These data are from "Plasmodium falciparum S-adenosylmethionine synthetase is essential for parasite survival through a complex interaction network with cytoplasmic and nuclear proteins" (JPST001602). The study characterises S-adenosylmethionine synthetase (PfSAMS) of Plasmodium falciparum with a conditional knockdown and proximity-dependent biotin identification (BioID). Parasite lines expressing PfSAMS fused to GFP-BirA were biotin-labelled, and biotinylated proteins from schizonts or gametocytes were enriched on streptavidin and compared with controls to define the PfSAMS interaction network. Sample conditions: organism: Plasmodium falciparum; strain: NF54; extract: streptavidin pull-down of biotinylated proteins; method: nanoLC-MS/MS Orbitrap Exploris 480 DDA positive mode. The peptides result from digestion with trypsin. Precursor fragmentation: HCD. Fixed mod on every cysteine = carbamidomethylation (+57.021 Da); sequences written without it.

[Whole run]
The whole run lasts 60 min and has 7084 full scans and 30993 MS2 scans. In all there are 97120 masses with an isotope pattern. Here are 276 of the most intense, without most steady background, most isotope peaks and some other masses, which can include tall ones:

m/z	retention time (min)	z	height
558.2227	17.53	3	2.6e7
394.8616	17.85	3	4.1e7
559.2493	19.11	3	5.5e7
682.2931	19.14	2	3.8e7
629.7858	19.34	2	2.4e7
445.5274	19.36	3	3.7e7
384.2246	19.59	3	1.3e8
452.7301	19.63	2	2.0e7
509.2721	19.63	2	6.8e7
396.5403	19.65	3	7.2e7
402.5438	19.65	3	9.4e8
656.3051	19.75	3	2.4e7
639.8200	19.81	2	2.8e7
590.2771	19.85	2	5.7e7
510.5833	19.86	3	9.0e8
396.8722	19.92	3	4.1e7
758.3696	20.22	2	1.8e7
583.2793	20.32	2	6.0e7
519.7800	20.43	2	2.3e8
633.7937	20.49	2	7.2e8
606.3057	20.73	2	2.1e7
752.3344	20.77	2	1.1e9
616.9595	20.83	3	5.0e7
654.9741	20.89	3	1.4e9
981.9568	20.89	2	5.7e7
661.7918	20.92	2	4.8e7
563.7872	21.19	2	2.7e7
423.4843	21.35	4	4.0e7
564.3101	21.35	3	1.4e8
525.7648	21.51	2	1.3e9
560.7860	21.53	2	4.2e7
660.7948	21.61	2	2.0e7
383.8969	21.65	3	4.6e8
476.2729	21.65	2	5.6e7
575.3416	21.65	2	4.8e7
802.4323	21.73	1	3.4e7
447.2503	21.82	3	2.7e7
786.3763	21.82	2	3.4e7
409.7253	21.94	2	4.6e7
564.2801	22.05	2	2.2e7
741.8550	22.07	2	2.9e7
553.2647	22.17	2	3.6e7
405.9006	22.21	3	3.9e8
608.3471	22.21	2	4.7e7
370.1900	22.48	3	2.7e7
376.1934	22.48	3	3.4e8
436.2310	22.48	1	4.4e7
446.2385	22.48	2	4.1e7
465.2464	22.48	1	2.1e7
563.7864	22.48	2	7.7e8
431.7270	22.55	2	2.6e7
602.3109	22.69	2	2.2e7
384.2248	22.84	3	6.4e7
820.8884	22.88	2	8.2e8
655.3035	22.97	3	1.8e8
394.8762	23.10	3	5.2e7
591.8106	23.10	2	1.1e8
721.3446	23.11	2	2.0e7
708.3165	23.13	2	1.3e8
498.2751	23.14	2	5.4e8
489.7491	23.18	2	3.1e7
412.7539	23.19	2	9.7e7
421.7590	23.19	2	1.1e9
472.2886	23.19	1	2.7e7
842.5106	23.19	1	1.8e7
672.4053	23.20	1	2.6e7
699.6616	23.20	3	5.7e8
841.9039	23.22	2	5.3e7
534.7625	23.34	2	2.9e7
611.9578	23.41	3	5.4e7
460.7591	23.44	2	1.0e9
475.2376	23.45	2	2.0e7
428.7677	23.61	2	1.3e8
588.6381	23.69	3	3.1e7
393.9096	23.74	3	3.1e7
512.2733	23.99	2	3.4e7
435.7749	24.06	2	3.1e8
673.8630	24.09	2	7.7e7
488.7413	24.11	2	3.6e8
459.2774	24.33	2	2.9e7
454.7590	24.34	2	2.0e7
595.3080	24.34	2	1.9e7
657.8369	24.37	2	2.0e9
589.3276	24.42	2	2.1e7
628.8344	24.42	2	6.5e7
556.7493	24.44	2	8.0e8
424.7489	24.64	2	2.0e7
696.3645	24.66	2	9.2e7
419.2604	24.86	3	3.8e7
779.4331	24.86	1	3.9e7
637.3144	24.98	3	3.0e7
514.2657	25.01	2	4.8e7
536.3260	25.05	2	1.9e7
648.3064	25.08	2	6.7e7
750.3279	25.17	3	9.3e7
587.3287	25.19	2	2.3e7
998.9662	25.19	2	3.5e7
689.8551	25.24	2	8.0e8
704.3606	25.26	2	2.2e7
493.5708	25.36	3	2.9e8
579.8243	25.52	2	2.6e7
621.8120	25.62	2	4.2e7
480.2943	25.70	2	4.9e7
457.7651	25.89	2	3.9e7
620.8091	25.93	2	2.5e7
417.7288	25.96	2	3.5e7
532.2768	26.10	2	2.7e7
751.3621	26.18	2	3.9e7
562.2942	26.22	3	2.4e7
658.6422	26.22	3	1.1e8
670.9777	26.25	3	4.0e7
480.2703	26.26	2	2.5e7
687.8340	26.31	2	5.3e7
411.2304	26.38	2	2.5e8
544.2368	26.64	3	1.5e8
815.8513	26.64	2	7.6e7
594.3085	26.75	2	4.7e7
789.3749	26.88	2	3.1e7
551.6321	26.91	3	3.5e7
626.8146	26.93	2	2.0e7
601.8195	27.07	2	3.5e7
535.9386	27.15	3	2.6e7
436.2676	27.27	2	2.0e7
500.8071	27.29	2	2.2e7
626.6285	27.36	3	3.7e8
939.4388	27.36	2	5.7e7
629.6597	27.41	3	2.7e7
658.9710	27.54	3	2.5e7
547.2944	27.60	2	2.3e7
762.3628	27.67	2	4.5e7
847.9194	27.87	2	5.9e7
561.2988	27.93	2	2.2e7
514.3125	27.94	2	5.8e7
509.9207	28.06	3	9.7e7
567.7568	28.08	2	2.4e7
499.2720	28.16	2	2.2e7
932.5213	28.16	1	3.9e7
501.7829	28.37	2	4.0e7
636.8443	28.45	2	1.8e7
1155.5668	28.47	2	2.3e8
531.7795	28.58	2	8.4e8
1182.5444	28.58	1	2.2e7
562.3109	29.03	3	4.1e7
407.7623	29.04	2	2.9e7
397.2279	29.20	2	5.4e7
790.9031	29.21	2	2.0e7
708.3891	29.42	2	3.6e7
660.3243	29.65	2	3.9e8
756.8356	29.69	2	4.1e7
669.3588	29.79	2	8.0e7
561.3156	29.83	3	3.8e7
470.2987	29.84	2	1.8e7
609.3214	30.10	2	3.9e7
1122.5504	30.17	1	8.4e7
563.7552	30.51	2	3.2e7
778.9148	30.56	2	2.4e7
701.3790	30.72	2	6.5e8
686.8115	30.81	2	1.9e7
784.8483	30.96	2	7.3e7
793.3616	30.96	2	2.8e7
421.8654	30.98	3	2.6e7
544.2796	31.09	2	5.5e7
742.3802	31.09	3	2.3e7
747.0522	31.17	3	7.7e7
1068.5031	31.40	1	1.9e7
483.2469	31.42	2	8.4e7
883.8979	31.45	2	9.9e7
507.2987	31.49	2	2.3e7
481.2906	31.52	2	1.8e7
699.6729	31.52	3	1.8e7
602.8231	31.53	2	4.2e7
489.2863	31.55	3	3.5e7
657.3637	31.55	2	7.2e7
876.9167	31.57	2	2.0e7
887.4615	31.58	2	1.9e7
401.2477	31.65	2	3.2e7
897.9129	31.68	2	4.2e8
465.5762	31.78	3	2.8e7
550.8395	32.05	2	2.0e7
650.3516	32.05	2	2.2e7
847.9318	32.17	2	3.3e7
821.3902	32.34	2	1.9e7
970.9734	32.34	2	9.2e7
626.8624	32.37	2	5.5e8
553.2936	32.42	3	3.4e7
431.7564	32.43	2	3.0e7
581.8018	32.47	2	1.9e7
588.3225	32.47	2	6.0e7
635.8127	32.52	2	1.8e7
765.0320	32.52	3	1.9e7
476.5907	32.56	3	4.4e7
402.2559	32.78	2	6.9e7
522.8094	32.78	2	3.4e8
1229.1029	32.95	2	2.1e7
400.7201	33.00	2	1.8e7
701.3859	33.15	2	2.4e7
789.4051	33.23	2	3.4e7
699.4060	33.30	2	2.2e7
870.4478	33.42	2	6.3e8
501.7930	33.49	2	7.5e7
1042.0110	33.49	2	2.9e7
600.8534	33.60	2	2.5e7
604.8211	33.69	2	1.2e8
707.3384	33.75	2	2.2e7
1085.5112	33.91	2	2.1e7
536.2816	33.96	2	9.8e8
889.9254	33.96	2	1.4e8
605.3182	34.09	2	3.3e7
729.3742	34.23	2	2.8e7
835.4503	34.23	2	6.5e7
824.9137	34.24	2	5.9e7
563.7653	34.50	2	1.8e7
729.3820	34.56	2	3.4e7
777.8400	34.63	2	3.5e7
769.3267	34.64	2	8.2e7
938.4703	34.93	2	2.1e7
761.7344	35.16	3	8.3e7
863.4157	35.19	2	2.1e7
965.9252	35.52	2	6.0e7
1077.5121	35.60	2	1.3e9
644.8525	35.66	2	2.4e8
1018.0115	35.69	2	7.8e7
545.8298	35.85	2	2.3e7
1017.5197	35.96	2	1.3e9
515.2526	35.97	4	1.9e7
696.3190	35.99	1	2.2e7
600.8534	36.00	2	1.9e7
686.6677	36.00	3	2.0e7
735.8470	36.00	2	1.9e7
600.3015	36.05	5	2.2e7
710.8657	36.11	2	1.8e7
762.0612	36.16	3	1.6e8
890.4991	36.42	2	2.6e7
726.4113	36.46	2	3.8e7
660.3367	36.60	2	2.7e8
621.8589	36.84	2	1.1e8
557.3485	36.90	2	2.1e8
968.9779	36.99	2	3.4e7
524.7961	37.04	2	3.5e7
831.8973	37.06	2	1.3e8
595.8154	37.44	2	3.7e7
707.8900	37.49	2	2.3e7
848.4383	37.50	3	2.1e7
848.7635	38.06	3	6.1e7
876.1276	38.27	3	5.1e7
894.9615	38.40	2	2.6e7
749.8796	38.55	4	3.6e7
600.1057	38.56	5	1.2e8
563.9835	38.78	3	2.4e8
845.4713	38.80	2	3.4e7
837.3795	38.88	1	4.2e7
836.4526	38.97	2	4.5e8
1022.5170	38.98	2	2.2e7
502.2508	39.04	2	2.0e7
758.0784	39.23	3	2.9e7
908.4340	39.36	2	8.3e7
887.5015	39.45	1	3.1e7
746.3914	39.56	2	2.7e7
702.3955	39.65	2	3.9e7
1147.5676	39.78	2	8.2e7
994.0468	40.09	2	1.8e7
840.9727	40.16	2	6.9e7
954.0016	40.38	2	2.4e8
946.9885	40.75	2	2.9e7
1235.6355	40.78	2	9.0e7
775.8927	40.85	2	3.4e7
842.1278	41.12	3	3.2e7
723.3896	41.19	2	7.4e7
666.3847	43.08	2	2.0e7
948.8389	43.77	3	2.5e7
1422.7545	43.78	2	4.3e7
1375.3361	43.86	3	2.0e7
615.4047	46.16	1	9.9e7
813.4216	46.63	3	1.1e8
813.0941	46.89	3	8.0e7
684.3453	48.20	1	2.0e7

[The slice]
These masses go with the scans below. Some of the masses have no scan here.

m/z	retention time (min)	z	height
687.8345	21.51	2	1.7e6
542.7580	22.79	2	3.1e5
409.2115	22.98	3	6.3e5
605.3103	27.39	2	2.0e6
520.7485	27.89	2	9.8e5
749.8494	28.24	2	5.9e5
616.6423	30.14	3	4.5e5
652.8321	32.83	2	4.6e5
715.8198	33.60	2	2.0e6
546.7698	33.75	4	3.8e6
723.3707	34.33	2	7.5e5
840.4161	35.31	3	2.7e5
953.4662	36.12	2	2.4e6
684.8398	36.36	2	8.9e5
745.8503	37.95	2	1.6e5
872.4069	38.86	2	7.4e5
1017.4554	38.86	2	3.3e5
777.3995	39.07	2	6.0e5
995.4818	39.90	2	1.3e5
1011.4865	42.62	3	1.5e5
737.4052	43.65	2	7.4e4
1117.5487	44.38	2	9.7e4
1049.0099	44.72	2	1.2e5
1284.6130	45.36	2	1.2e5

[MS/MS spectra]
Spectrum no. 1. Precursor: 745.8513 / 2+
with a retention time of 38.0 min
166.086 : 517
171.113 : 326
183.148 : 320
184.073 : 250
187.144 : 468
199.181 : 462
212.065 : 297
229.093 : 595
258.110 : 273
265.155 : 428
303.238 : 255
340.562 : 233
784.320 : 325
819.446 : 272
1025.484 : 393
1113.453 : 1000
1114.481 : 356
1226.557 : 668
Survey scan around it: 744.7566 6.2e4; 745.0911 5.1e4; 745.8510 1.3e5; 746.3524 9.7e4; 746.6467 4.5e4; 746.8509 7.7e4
Leading candidate: NNVDEEHGFALVF (good, 90%)
Ions assigned: y1 at 166.09; y2 at 265.16; b2 at 229.09; b10 at 1113.45; b11 at 1226.56; b2-NH3 at 212.07

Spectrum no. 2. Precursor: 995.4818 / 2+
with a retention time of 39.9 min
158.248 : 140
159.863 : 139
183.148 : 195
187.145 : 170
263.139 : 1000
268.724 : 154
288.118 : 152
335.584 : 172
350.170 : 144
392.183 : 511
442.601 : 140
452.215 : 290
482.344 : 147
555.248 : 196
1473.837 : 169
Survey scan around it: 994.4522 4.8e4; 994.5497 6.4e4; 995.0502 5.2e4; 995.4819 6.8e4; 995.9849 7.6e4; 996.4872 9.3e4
Leading candidate: DIYYITGESINAVSNSPF (tentative, 60%)
Ions assigned: y2 at 263.14; y3 at 350.17; b3 at 392.18; b4 at 555.25; internal TGE at 288.12

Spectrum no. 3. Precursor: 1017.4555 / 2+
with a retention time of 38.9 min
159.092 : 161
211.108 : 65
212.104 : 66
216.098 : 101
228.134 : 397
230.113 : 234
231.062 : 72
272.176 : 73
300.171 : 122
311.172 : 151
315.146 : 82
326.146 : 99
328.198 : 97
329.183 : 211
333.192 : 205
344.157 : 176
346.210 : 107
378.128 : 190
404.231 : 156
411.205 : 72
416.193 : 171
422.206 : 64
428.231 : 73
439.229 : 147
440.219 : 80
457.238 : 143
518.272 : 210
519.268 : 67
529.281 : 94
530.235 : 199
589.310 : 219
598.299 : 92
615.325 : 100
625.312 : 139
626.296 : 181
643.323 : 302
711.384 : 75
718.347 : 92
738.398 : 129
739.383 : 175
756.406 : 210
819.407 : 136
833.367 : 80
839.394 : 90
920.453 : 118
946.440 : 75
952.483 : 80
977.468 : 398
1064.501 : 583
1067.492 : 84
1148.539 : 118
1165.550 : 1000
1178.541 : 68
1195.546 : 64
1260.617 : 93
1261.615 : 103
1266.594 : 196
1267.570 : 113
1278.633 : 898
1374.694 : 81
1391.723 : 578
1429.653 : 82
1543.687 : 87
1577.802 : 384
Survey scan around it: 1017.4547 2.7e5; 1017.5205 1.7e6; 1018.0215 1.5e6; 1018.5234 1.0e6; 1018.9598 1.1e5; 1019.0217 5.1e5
Leading candidate: DDFLNYAQDIDDDSFIK (good, 90%)
Ions assigned: y7 at 839.39; y9 at 1067.49; y11 at 1266.59; y12 at 1429.65; y13 at 1543.69; b2 at 231.06; b3 at 378.13; b10 at 1195.55; y10-NH3 at 1178.54
Likely co-fragmented peptide: INTQWLLTSGTTEANAWK/2 at m/z 1017.52, with b2 at 228.13; b3 at 329.18; y2 at 333.19; y3 at 404.23; b4 at 457.24; y4 at 518.27; y5 at 589.31; b5 at 643.32; b6 at 756.41; y7 at 819.41; y8 at 920.45; y9 at 977.47; y10 at 1064.50; y11 at 1165.55; y12 at 1278.63; y13 at 1391.72; y14 at 1577.80

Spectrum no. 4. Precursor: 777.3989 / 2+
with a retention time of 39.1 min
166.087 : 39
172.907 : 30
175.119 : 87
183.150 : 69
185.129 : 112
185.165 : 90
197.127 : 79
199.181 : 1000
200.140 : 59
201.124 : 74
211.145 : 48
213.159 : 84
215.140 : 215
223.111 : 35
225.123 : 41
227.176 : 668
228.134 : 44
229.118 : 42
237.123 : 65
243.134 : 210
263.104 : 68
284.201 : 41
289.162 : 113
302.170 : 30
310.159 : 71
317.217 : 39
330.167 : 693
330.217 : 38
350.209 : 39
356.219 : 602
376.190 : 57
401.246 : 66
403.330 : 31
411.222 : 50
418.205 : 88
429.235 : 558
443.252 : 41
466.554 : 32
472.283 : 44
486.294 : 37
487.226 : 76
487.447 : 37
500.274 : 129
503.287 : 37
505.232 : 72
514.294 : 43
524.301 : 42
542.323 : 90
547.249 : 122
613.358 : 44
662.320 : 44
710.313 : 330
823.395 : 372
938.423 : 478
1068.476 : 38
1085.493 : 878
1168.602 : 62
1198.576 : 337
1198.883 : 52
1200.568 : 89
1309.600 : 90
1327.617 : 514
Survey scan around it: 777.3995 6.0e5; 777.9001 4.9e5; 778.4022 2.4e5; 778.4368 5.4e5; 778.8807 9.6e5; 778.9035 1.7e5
Leading candidate: LIEIFDIYEENR (firm, 99%)
Ions assigned: y1 at 175.12; y2 at 289.16; y3 at 418.21; y4 at 547.25; y5 at 710.31; y6 at 823.40; y7 at 938.42; y8 at 1085.49; y9 at 1198.58; y10 at 1327.62; b2 at 227.18; b3 at 356.22; y10-H2O at 1309.60; a2 at 199.18; internal DI-CO at 201.12; internal IE-CO at 215.14; internal IE-H2O at 225.12; internal DI at 229.12; internal IE at 243.13; internal FD at 263.10; internal IFD at 376.19; internal IEIF at 503.29; internal EIFD at 505.23

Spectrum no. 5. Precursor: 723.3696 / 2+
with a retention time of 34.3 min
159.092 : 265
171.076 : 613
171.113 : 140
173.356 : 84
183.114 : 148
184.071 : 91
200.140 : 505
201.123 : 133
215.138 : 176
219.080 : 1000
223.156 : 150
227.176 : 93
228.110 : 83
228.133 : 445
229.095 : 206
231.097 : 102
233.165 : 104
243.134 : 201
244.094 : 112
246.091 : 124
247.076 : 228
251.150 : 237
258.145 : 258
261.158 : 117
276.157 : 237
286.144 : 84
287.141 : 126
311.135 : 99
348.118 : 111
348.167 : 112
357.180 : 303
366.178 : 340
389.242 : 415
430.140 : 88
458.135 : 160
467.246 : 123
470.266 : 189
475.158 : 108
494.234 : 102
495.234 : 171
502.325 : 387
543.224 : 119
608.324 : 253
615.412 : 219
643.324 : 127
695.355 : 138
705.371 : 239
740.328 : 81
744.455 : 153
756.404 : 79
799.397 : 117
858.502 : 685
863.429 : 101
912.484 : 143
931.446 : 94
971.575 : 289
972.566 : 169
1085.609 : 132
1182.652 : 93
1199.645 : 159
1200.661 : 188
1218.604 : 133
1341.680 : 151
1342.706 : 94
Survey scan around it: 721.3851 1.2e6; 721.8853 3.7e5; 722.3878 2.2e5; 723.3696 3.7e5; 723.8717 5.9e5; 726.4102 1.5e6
Leading candidate: DMNNLNEILLEK (firm, 99%)
Ions assigned: y2 at 276.16; y3 at 389.24; y4 at 502.33; y5 at 615.41; y6 at 744.46; y7 at 858.50; y8 at 971.58; y9 at 1085.61; b2 at 247.08; b4 at 475.16; y2-H2O at 258.15; y10-NH3 at 1182.65; b4-NH3 at 458.14; a2 at 219.08; internal LNE at 357.18; internal LNEI at 470.27

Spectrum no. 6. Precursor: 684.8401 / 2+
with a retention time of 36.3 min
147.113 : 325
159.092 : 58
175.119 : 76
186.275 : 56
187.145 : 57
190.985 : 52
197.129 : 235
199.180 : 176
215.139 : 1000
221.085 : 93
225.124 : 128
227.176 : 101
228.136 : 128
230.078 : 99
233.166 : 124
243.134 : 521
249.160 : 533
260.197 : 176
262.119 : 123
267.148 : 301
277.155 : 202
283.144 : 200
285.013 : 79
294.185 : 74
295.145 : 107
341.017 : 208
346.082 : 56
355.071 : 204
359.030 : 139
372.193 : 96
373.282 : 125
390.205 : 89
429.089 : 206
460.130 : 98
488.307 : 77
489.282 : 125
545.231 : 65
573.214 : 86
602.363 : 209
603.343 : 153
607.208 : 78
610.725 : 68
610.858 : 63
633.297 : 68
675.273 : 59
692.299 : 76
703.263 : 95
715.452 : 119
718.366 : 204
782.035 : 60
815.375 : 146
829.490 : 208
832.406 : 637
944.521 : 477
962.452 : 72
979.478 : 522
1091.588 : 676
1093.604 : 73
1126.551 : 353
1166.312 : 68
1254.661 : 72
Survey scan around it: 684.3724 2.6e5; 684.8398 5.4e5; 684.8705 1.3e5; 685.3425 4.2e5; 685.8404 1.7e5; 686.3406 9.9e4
Leading candidate: ELFFNDDDLIK (firm, 99%)
Ions assigned: y1 at 147.11; y2 at 260.20; y3 at 373.28; y4 at 488.31; y5 at 603.34; y6 at 718.37; y7 at 832.41; y8 at 979.48; y9 at 1126.55; b2 at 243.13; b3 at 390.21; y7-NH3 at 815.38; y8-NH3 at 962.45; b2-H2O at 225.12; b3-H2O at 372.19; b5-H2O at 633.30; a2 at 215.14; internal LI-CO at 199.18; internal LI at 227.18; internal ND at 230.08; internal FN at 262.12; internal FF-CO at 267.15; internal FF at 295.15; internal NDDD at 460.13

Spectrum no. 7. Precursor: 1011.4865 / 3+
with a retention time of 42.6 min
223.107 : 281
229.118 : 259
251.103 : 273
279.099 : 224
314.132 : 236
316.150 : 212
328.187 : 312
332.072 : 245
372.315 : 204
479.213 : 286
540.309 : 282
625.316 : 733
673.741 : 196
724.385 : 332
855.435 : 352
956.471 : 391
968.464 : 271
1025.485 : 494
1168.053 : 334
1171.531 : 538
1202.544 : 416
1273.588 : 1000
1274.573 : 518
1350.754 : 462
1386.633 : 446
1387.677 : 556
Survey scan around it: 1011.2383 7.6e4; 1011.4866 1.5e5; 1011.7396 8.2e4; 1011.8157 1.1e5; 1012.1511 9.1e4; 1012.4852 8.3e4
Leading candidate: YSIDLVYDELGNTYIADMTMVHQANR (good, 90%)
Ions assigned: y5 at 625.32; y6 at 724.39; y7 at 855.44; y8 at 956.47; y10 at 1202.54; y11 at 1273.59; y20++ at 1171.53; b2 at 251.10; b4 at 479.21; a2 at 223.11; internal ID at 229.12; internal YD at 279.10; internal SID at 316.15; internal DLV at 328.19

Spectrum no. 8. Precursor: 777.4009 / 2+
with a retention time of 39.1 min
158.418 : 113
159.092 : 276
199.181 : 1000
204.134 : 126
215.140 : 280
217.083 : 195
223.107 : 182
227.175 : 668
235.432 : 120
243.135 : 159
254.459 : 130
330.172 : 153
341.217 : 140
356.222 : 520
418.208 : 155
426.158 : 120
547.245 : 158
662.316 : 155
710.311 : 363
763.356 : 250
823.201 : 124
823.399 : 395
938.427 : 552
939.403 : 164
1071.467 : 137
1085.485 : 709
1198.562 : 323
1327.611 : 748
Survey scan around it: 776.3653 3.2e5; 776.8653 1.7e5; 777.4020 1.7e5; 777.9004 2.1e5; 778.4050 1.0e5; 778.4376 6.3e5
Same precursor as scan 4 and at about the same time. The peaks in common include scan 4's y3, y4, y5, y6, y7, y8, y9 and y10.
Leading candidate: LIEIFDIYEENR (firm, 99%)
Ions assigned: y3 at 418.21; y4 at 547.25; y5 at 710.31; y6 at 823.40; y7 at 938.43; y8 at 1085.49; y9 at 1198.56; y10 at 1327.61; b2 at 227.18; b3 at 356.22; a2 at 199.18; internal IE-CO at 215.14; internal IE at 243.14

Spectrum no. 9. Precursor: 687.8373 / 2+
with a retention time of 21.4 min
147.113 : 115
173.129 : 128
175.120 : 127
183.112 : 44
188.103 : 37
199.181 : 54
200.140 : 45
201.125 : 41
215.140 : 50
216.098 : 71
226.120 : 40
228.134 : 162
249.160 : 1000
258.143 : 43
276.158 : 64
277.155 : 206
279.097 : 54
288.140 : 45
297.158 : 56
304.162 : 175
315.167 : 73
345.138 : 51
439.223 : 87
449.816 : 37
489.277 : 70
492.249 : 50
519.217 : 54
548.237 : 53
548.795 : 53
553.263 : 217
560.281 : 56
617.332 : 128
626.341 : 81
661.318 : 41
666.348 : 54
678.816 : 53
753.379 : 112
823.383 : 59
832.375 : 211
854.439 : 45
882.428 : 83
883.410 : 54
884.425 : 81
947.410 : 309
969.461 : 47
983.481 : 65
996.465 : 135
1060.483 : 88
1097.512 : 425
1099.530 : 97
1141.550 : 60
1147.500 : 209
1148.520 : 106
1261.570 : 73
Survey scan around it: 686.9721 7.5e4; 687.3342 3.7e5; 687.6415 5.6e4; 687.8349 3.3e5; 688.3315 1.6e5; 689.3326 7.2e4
Leading candidate: INSLDGNIEDER (good, 90%)
Ions assigned: y1 at 175.12; y2 at 304.16; y4 at 548.24; y5 at 661.32; y7 at 832.38; y8 at 947.41; y9 at 1060.48; y11 at 1261.57; b2 at 228.13; b3 at 315.17; b3-H2O at 297.16; a2 at 200.14; p-H2O++ at 678.82
Likely co-fragmented peptide: YITNESINYEK/2 at m/z 687.33, with y1 at 147.11; y2 at 276.16; b2 at 277.16; y3 at 439.22; b4 at 492.25; y4 at 553.26; y5 at 666.35; y6 at 753.38; y7 at 882.43; y8 at 996.47; y9 at 1097.51

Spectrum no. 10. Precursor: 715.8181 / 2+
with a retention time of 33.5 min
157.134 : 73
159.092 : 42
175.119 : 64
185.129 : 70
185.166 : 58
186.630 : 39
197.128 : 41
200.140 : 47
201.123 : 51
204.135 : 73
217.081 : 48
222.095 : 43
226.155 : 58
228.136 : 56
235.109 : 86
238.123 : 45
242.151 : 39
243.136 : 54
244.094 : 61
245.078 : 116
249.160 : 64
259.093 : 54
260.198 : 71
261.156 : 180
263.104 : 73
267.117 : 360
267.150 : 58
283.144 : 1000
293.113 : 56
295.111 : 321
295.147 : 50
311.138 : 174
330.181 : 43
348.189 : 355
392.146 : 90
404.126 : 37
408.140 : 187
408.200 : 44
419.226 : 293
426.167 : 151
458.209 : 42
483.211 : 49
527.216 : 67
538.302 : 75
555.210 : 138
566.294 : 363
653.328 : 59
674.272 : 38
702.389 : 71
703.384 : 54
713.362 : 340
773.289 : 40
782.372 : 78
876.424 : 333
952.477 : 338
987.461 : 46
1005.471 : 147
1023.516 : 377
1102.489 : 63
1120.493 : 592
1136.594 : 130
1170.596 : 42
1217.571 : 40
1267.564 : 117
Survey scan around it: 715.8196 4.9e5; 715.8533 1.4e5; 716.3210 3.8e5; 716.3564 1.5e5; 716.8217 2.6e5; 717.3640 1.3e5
Leading candidate: YFDEYFFASGGK (firm, 99%)
Ions assigned: y2 at 204.14; y3 at 261.16; y4 at 348.19; y5 at 419.23; y6 at 566.29; y7 at 713.36; y8 at 876.42; y9 at 1005.47; y10 at 1120.49; y11 at 1267.56; b2 at 311.14; b3 at 426.17; b4 at 555.21; y4-H2O at 330.18; y9-H2O at 987.46; y10-H2O at 1102.49; a2 at 283.14; a4 at 527.22; internal DE-CO at 217.08; internal FD-CO at 235.11; internal DE at 245.08; internal FD at 263.10; internal FF-CO at 267.15; internal EY at 293.11; internal FF at 295.15; internal FDE at 392.15; internal DEY at 408.14; internal YFF at 458.21

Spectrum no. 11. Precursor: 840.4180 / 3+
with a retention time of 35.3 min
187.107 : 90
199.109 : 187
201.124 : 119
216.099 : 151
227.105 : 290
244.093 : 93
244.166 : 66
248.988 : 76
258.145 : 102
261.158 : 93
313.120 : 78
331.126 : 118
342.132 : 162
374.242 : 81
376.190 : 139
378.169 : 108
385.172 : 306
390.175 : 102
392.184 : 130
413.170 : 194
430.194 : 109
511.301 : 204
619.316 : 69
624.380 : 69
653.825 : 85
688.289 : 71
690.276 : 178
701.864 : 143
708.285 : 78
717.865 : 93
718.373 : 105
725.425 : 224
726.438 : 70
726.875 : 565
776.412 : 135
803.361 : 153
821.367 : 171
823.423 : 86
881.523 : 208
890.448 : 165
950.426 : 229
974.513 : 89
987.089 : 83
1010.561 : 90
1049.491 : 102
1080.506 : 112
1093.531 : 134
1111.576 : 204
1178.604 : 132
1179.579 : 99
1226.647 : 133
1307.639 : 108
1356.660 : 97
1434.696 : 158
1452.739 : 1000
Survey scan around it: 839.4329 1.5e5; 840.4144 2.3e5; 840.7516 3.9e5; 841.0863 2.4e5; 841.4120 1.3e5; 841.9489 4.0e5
Leading candidate: QSDVYDIFVPEDTEGVTLHVQK (firm, 99%)
Ions assigned: y3 at 374.24; y4 at 511.30; y5 at 624.38; y6 at 725.43; y8 at 881.52; y9 at 1010.56; y11 at 1226.65; y13 at 1452.74; y13++ at 726.88; y14++ at 776.41; b2 at 216.10; b3 at 331.13; b4 at 430.19; b6 at 708.29; b7 at 821.37; y2-NH3 at 258.15; y13-H2O++ at 717.87; b3-H2O at 313.12; b4-NH3 at 413.17; b6-H2O at 690.28; b7-H2O at 803.36; b8-H2O at 950.43; b9-H2O at 1049.49; internal PE-CO at 199.11; internal VT at 201.12; internal PE at 227.11; internal IF at 261.16; internal PED at 342.13; internal DIF at 376.19; internal DVY at 378.17; internal YDI at 392.18; y13-H2O++ M+1 at 718.37

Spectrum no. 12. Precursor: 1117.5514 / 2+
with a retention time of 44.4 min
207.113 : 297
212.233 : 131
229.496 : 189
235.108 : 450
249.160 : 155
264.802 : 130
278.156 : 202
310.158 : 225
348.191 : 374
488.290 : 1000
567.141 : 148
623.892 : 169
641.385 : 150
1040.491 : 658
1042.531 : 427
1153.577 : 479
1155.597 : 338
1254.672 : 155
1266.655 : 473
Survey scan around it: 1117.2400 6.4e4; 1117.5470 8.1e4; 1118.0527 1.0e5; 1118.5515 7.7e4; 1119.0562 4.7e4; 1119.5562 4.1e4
Leading candidate: SFLYNDDILLGSCTFPIMK (good, 90%)
Ions assigned: y2 at 278.16; y4 at 488.29; y9 at 1040.49; y10 at 1153.58; y11 at 1266.66; b2 at 235.11; b3 at 348.19; a2 at 207.11

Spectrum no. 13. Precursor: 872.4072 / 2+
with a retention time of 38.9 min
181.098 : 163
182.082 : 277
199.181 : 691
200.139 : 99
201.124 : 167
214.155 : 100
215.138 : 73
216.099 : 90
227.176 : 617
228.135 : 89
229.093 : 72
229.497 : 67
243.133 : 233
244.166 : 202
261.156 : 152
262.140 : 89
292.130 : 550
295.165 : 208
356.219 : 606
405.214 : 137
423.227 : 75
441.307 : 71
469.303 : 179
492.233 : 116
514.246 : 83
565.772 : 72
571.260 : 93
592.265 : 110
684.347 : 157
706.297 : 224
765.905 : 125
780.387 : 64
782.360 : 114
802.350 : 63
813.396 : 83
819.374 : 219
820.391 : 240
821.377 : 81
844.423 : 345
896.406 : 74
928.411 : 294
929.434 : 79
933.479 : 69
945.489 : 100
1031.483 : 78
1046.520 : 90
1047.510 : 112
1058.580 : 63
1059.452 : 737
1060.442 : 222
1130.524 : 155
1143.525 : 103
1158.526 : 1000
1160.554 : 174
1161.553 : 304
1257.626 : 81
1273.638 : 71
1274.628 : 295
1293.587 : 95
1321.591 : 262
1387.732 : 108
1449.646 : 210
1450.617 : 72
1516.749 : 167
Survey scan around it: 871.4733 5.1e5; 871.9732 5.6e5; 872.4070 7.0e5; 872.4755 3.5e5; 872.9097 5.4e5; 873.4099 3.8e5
Leading candidate: YNVHGIEDMVYQLY (firm, 99%)
Ions assigned: y1 at 182.08; y2 at 295.17; y3 at 423.23; b4 at 514.25; b5 at 571.26; b6 at 684.35; b7 at 813.40; b8 at 928.41; b9 at 1059.45; b10 at 1158.53; b11 at 1321.59; b12 at 1449.65; y3-H2O at 405.21; y13-NH3++ at 782.36; a10 at 1130.52; a11 at 1293.59

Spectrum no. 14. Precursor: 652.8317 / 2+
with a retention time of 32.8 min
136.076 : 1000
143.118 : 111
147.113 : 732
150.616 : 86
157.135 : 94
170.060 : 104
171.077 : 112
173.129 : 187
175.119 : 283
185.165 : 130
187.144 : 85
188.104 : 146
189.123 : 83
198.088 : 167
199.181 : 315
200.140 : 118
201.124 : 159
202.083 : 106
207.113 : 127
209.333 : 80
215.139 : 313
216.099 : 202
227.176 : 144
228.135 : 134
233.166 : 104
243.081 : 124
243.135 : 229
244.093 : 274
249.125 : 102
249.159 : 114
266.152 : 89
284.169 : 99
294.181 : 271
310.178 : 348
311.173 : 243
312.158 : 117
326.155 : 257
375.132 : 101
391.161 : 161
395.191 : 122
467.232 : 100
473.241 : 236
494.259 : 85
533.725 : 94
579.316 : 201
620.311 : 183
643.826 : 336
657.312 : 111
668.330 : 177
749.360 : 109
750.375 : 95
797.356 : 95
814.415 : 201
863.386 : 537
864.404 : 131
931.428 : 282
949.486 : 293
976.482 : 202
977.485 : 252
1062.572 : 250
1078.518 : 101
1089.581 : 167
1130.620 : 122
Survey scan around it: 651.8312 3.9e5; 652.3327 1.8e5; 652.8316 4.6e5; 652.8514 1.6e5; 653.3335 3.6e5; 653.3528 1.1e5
Leading candidate: QSLLNEFYYK (firm, 99%)
Ions assigned: y1 at 147.11; y2 at 310.18; y3 at 473.24; y4 at 620.31; y5 at 749.36; y7 at 976.48; b2 at 216.10; b2-H2O at 198.09; b3-H2O at 311.17; b3-NH3 at 312.16; b6-NH3 at 668.33; b7-H2O at 814.42; b8-H2O at 977.49; a2 at 188.10; p-H2O++ at 643.83; internal SL-CO at 173.13; internal LL-CO at 199.18; internal LN-CO at 200.14; internal SL at 201.12; internal LL at 227.18; internal LN at 228.14; internal NE at 244.09; internal NEF at 391.16; Y immonium at 136.08

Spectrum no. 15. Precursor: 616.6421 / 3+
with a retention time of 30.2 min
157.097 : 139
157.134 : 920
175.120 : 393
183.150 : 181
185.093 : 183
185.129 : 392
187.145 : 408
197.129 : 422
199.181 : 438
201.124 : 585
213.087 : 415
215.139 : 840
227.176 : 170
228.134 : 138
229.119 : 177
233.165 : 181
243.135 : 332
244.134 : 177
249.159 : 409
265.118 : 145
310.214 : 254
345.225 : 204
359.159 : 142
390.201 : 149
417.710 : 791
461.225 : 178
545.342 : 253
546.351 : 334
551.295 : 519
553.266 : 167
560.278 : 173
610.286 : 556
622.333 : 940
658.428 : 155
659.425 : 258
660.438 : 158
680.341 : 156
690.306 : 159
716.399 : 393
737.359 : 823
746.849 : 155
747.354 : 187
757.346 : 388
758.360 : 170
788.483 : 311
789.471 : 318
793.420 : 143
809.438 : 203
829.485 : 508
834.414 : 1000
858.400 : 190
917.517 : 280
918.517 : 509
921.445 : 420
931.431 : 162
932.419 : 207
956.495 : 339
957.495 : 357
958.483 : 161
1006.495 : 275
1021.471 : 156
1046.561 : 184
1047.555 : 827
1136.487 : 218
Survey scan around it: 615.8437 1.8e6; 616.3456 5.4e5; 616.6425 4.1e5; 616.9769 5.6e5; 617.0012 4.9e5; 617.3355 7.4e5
Leading candidate: ELILDKDYTFGYNEK (firm, 99%)
Ions assigned: y3 at 390.20; y4 at 553.27; y5 at 610.29; y6 at 757.35; y7 at 858.40; y8 at 1021.47; y9 at 1136.49; y11++ at 690.31; y12++ at 746.85; b2 at 243.14; b7-H2O at 809.44; a2 at 215.14; y12++ M+1 at 747.35

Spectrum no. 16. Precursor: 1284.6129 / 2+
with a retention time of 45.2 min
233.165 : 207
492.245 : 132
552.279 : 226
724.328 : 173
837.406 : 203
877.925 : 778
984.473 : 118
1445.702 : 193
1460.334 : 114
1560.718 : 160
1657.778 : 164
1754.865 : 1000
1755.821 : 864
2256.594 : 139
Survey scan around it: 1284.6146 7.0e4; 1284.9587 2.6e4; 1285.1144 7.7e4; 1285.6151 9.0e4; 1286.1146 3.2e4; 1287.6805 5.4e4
Leading candidate: LFEYGGFPPDANYLFLGDYVDR (good, 90%)
Ions assigned: y4 at 552.28; y6 at 724.33; y7 at 837.41; y8 at 984.47; y12 at 1445.70; y13 at 1560.72; y14 at 1657.78; y15 at 1754.87; y15++ at 877.93; a2 at 233.17

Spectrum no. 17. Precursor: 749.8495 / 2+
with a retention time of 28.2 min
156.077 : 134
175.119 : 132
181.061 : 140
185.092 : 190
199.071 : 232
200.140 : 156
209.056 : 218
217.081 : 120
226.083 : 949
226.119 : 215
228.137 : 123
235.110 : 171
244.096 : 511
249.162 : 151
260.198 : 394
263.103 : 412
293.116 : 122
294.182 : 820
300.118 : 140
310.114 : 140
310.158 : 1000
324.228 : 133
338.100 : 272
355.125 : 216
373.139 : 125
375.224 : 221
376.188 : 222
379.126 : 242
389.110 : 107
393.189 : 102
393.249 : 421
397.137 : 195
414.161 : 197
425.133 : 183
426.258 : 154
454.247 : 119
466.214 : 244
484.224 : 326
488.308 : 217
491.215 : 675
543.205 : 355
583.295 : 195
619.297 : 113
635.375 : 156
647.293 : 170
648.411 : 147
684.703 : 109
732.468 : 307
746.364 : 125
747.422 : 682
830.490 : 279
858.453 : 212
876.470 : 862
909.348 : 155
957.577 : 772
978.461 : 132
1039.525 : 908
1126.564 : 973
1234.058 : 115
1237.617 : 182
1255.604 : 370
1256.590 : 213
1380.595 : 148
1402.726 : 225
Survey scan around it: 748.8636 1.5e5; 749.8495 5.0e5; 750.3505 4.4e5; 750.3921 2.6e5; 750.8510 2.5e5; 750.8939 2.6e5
Leading candidate: ENESYEK(+226.08)VFK (good, 90%)
Ions assigned: y2 at 294.18; y3 at 393.25; y4 at 747.42; y5 at 876.47; y6 at 1039.53; y7 at 1126.56; y8 at 1255.60; b2 at 244.10; b3 at 373.14; y5-H2O at 858.45; y8-H2O++ at 619.30; b2-H2O at 226.08; b3-H2O at 355.13; internal EK(+226.08)V at 583.30

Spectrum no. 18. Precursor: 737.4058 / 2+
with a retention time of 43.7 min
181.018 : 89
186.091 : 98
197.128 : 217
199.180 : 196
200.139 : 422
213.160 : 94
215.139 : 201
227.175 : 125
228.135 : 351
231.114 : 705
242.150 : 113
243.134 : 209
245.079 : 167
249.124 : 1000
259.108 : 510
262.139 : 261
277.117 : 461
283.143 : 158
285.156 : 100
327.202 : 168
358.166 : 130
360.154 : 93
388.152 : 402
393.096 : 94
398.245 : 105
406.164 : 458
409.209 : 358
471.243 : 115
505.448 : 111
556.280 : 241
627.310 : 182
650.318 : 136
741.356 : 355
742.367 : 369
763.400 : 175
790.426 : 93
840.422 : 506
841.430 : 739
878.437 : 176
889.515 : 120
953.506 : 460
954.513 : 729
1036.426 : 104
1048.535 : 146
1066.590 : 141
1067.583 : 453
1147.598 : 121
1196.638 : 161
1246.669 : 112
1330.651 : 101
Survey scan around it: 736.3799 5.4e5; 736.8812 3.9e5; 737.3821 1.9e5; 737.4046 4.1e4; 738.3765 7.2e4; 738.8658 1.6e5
Leading candidate: NIVVDAVLSVADMK (good, 85%)
Ions assigned: y6 at 650.32; y7 at 763.40; y10 at 1048.54; y11 at 1147.60; y12 at 1246.67; b2 at 228.14; b3 at 327.20; b12 at 1196.64; a2 at 200.14

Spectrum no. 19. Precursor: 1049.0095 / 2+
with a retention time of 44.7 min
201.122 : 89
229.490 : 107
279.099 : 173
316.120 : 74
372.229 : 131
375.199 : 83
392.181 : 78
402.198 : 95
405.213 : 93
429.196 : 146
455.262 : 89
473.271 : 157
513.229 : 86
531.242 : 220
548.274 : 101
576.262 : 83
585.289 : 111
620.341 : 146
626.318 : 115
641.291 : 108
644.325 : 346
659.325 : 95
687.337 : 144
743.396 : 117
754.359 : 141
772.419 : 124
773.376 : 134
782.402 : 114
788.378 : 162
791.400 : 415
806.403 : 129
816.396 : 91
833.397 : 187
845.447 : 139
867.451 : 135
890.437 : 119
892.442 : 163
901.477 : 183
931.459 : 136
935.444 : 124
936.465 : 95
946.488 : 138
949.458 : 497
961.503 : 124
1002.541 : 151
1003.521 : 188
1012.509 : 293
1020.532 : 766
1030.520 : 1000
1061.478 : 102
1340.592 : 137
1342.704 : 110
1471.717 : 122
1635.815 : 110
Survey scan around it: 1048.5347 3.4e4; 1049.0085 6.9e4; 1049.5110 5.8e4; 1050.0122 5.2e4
Leading candidate: YDIAYESFQIIIDSYEK (good, 90%)
Ions assigned: y6 at 754.36; y7 at 867.45; y11 at 1342.70; y12 at 1471.72; b2 at 279.10; b3 at 392.18

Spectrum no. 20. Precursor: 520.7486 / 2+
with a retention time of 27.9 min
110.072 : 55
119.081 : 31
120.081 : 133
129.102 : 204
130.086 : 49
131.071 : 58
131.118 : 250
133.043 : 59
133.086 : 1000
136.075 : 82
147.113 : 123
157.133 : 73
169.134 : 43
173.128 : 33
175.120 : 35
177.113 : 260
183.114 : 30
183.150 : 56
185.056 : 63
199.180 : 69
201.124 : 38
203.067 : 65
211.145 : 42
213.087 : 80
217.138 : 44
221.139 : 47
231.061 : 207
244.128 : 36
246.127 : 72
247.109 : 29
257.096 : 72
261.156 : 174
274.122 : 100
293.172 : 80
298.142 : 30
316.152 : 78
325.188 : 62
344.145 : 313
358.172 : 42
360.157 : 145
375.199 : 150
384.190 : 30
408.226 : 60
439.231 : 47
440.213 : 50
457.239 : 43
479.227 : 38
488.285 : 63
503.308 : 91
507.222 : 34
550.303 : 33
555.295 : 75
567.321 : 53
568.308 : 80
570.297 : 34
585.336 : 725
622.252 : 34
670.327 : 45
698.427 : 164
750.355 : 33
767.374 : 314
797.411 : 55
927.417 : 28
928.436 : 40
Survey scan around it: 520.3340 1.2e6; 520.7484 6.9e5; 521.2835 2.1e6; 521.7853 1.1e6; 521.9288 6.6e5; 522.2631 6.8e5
Leading candidate: ICPDFFNK (firm, 99%)
Ions assigned: y1 at 147.11; y2 at 261.16; y3 at 408.23; y4 at 555.30; y5 at 670.33; y6 at 767.37; y6++ at 384.19; y7 at 927.42; b2 at 274.12; y1-H2O at 129.10; y1-NH3 at 130.09; y2-NH3 at 244.13; y6-NH3 at 750.36; a2 at 246.13; F immonium at 120.08; C(cam) immonium at 133.04

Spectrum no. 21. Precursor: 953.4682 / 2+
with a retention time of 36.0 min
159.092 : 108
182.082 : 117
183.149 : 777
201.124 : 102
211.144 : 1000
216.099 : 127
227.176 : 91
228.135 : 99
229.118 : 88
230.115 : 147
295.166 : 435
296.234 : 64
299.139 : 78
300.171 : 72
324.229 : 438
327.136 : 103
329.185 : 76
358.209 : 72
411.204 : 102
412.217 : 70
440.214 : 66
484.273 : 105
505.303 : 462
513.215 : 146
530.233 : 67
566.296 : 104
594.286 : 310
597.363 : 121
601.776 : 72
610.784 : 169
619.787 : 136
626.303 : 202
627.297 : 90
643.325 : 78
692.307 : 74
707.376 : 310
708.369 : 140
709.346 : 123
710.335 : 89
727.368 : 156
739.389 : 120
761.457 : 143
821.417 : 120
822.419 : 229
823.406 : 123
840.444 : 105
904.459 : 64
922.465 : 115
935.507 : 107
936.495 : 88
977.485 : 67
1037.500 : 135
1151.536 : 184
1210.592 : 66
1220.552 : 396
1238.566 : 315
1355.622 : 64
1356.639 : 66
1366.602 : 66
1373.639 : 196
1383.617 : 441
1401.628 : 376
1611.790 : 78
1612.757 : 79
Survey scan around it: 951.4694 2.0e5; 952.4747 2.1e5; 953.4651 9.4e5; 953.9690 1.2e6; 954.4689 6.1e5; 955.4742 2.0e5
Leading candidate: DIVEHINTDNSYPLLY (firm, 99%)
Ions assigned: y1 at 182.08; y2 at 295.17; y4 at 505.30; b2 at 229.12; b5 at 594.29; b6 at 707.38; b7 at 821.42; b8 at 922.47; b9 at 1037.50; b10 at 1151.54; b11 at 1238.57; b11++ at 619.79; b12 at 1401.63; b8-H2O at 904.46; b11-H2O at 1220.55; b11-H2O++ at 610.78; b12-H2O at 1383.62; b12-H2O++ at 692.31; a2 at 201.12; a5 at 566.30; a12 at 1373.64; internal PL-CO at 183.15; internal PL at 211.14; internal NT at 216.10; internal LL at 227.18; internal IN at 228.14; internal PLL at 324.23; internal INT at 329.19

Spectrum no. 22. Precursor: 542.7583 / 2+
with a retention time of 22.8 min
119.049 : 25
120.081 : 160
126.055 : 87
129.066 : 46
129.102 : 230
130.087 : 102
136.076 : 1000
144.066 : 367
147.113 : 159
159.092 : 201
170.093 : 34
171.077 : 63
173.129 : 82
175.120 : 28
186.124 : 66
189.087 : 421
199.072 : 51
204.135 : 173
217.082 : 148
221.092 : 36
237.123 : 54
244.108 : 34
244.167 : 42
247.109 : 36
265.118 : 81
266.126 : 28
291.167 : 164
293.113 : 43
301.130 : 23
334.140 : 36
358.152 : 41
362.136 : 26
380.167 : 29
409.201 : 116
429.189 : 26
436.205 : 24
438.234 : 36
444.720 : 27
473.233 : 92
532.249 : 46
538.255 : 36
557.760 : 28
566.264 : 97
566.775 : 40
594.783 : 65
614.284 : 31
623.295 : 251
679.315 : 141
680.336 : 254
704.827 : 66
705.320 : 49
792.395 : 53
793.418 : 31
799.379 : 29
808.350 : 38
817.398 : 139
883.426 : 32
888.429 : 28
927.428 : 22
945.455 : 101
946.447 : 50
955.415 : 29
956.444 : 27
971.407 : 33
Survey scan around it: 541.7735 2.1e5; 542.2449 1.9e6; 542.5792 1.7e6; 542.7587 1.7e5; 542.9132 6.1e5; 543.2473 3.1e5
Leading candidate: EYIFNENR (good, 95%)
Ions assigned: y1 at 175.12; y4 at 532.25; y5 at 679.32; y6 at 792.40; b2 at 293.11; a2 at 265.12; F immonium at 120.08; Y immonium at 136.08

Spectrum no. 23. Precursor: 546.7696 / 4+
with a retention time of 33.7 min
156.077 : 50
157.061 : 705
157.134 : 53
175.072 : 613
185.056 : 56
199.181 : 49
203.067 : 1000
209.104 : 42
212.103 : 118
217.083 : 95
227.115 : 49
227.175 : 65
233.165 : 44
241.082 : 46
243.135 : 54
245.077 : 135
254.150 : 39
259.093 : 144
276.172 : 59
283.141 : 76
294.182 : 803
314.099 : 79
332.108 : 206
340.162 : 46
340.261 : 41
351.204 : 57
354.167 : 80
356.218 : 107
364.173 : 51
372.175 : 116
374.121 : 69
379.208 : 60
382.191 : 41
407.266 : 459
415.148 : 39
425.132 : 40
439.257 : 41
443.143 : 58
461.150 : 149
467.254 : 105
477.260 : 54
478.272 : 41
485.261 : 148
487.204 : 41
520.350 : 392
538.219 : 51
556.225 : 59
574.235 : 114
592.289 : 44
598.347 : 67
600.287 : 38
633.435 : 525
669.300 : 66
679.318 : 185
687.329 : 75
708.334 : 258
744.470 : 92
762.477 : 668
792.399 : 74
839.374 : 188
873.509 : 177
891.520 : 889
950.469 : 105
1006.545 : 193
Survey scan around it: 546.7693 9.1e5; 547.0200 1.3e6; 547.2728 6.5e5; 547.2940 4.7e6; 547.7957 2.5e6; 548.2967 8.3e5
Leading candidate: none found
Seems to contain ions of: SDEELLIFK/2 at m/z 547.29, with b2 at 203.07; y2 at 294.18; b3 at 332.11; y3 at 407.27; b4 at 461.15; y4 at 520.35; b5 at 574.24; y5 at 633.44; y6 at 762.48; y7 at 891.52; y8 at 1006.55

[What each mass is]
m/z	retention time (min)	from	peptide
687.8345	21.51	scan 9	INSLDGNIEDER
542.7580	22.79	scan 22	EYIFNENR
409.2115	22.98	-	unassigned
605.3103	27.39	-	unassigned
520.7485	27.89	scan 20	ICPDFFNK
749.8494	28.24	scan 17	ENESYEK(+226.08)VFK
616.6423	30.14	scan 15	ELILDKDYTFGYNEK
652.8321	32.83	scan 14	QSLLNEFYYK
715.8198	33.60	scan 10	YFDEYFFASGGK
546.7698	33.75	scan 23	unassigned
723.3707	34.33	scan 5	DMNNLNEILLEK
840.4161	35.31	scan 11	QSDVYDIFVPEDTEGVTLHVQK
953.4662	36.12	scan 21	DIVEHINTDNSYPLLY
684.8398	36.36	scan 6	ELFFNDDDLIK
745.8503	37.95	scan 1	NNVDEEHGFALVF
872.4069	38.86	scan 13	YNVHGIEDMVYQLY
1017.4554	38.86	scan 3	DDFLNYAQDIDDDSFIK
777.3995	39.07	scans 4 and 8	LIEIFDIYEENR
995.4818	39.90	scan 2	DIYYITGESINAVSNSPF (uncertain)
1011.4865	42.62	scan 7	YSIDLVYDELGNTYIADMTMVHQANR
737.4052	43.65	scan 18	NIVVDAVLSVADMK
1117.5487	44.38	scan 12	SFLYNDDILLGSCTFPIMK
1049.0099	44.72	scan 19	YDIAYESFQIIIDSYEK
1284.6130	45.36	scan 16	LFEYGGFPPDANYLFLGDYVDR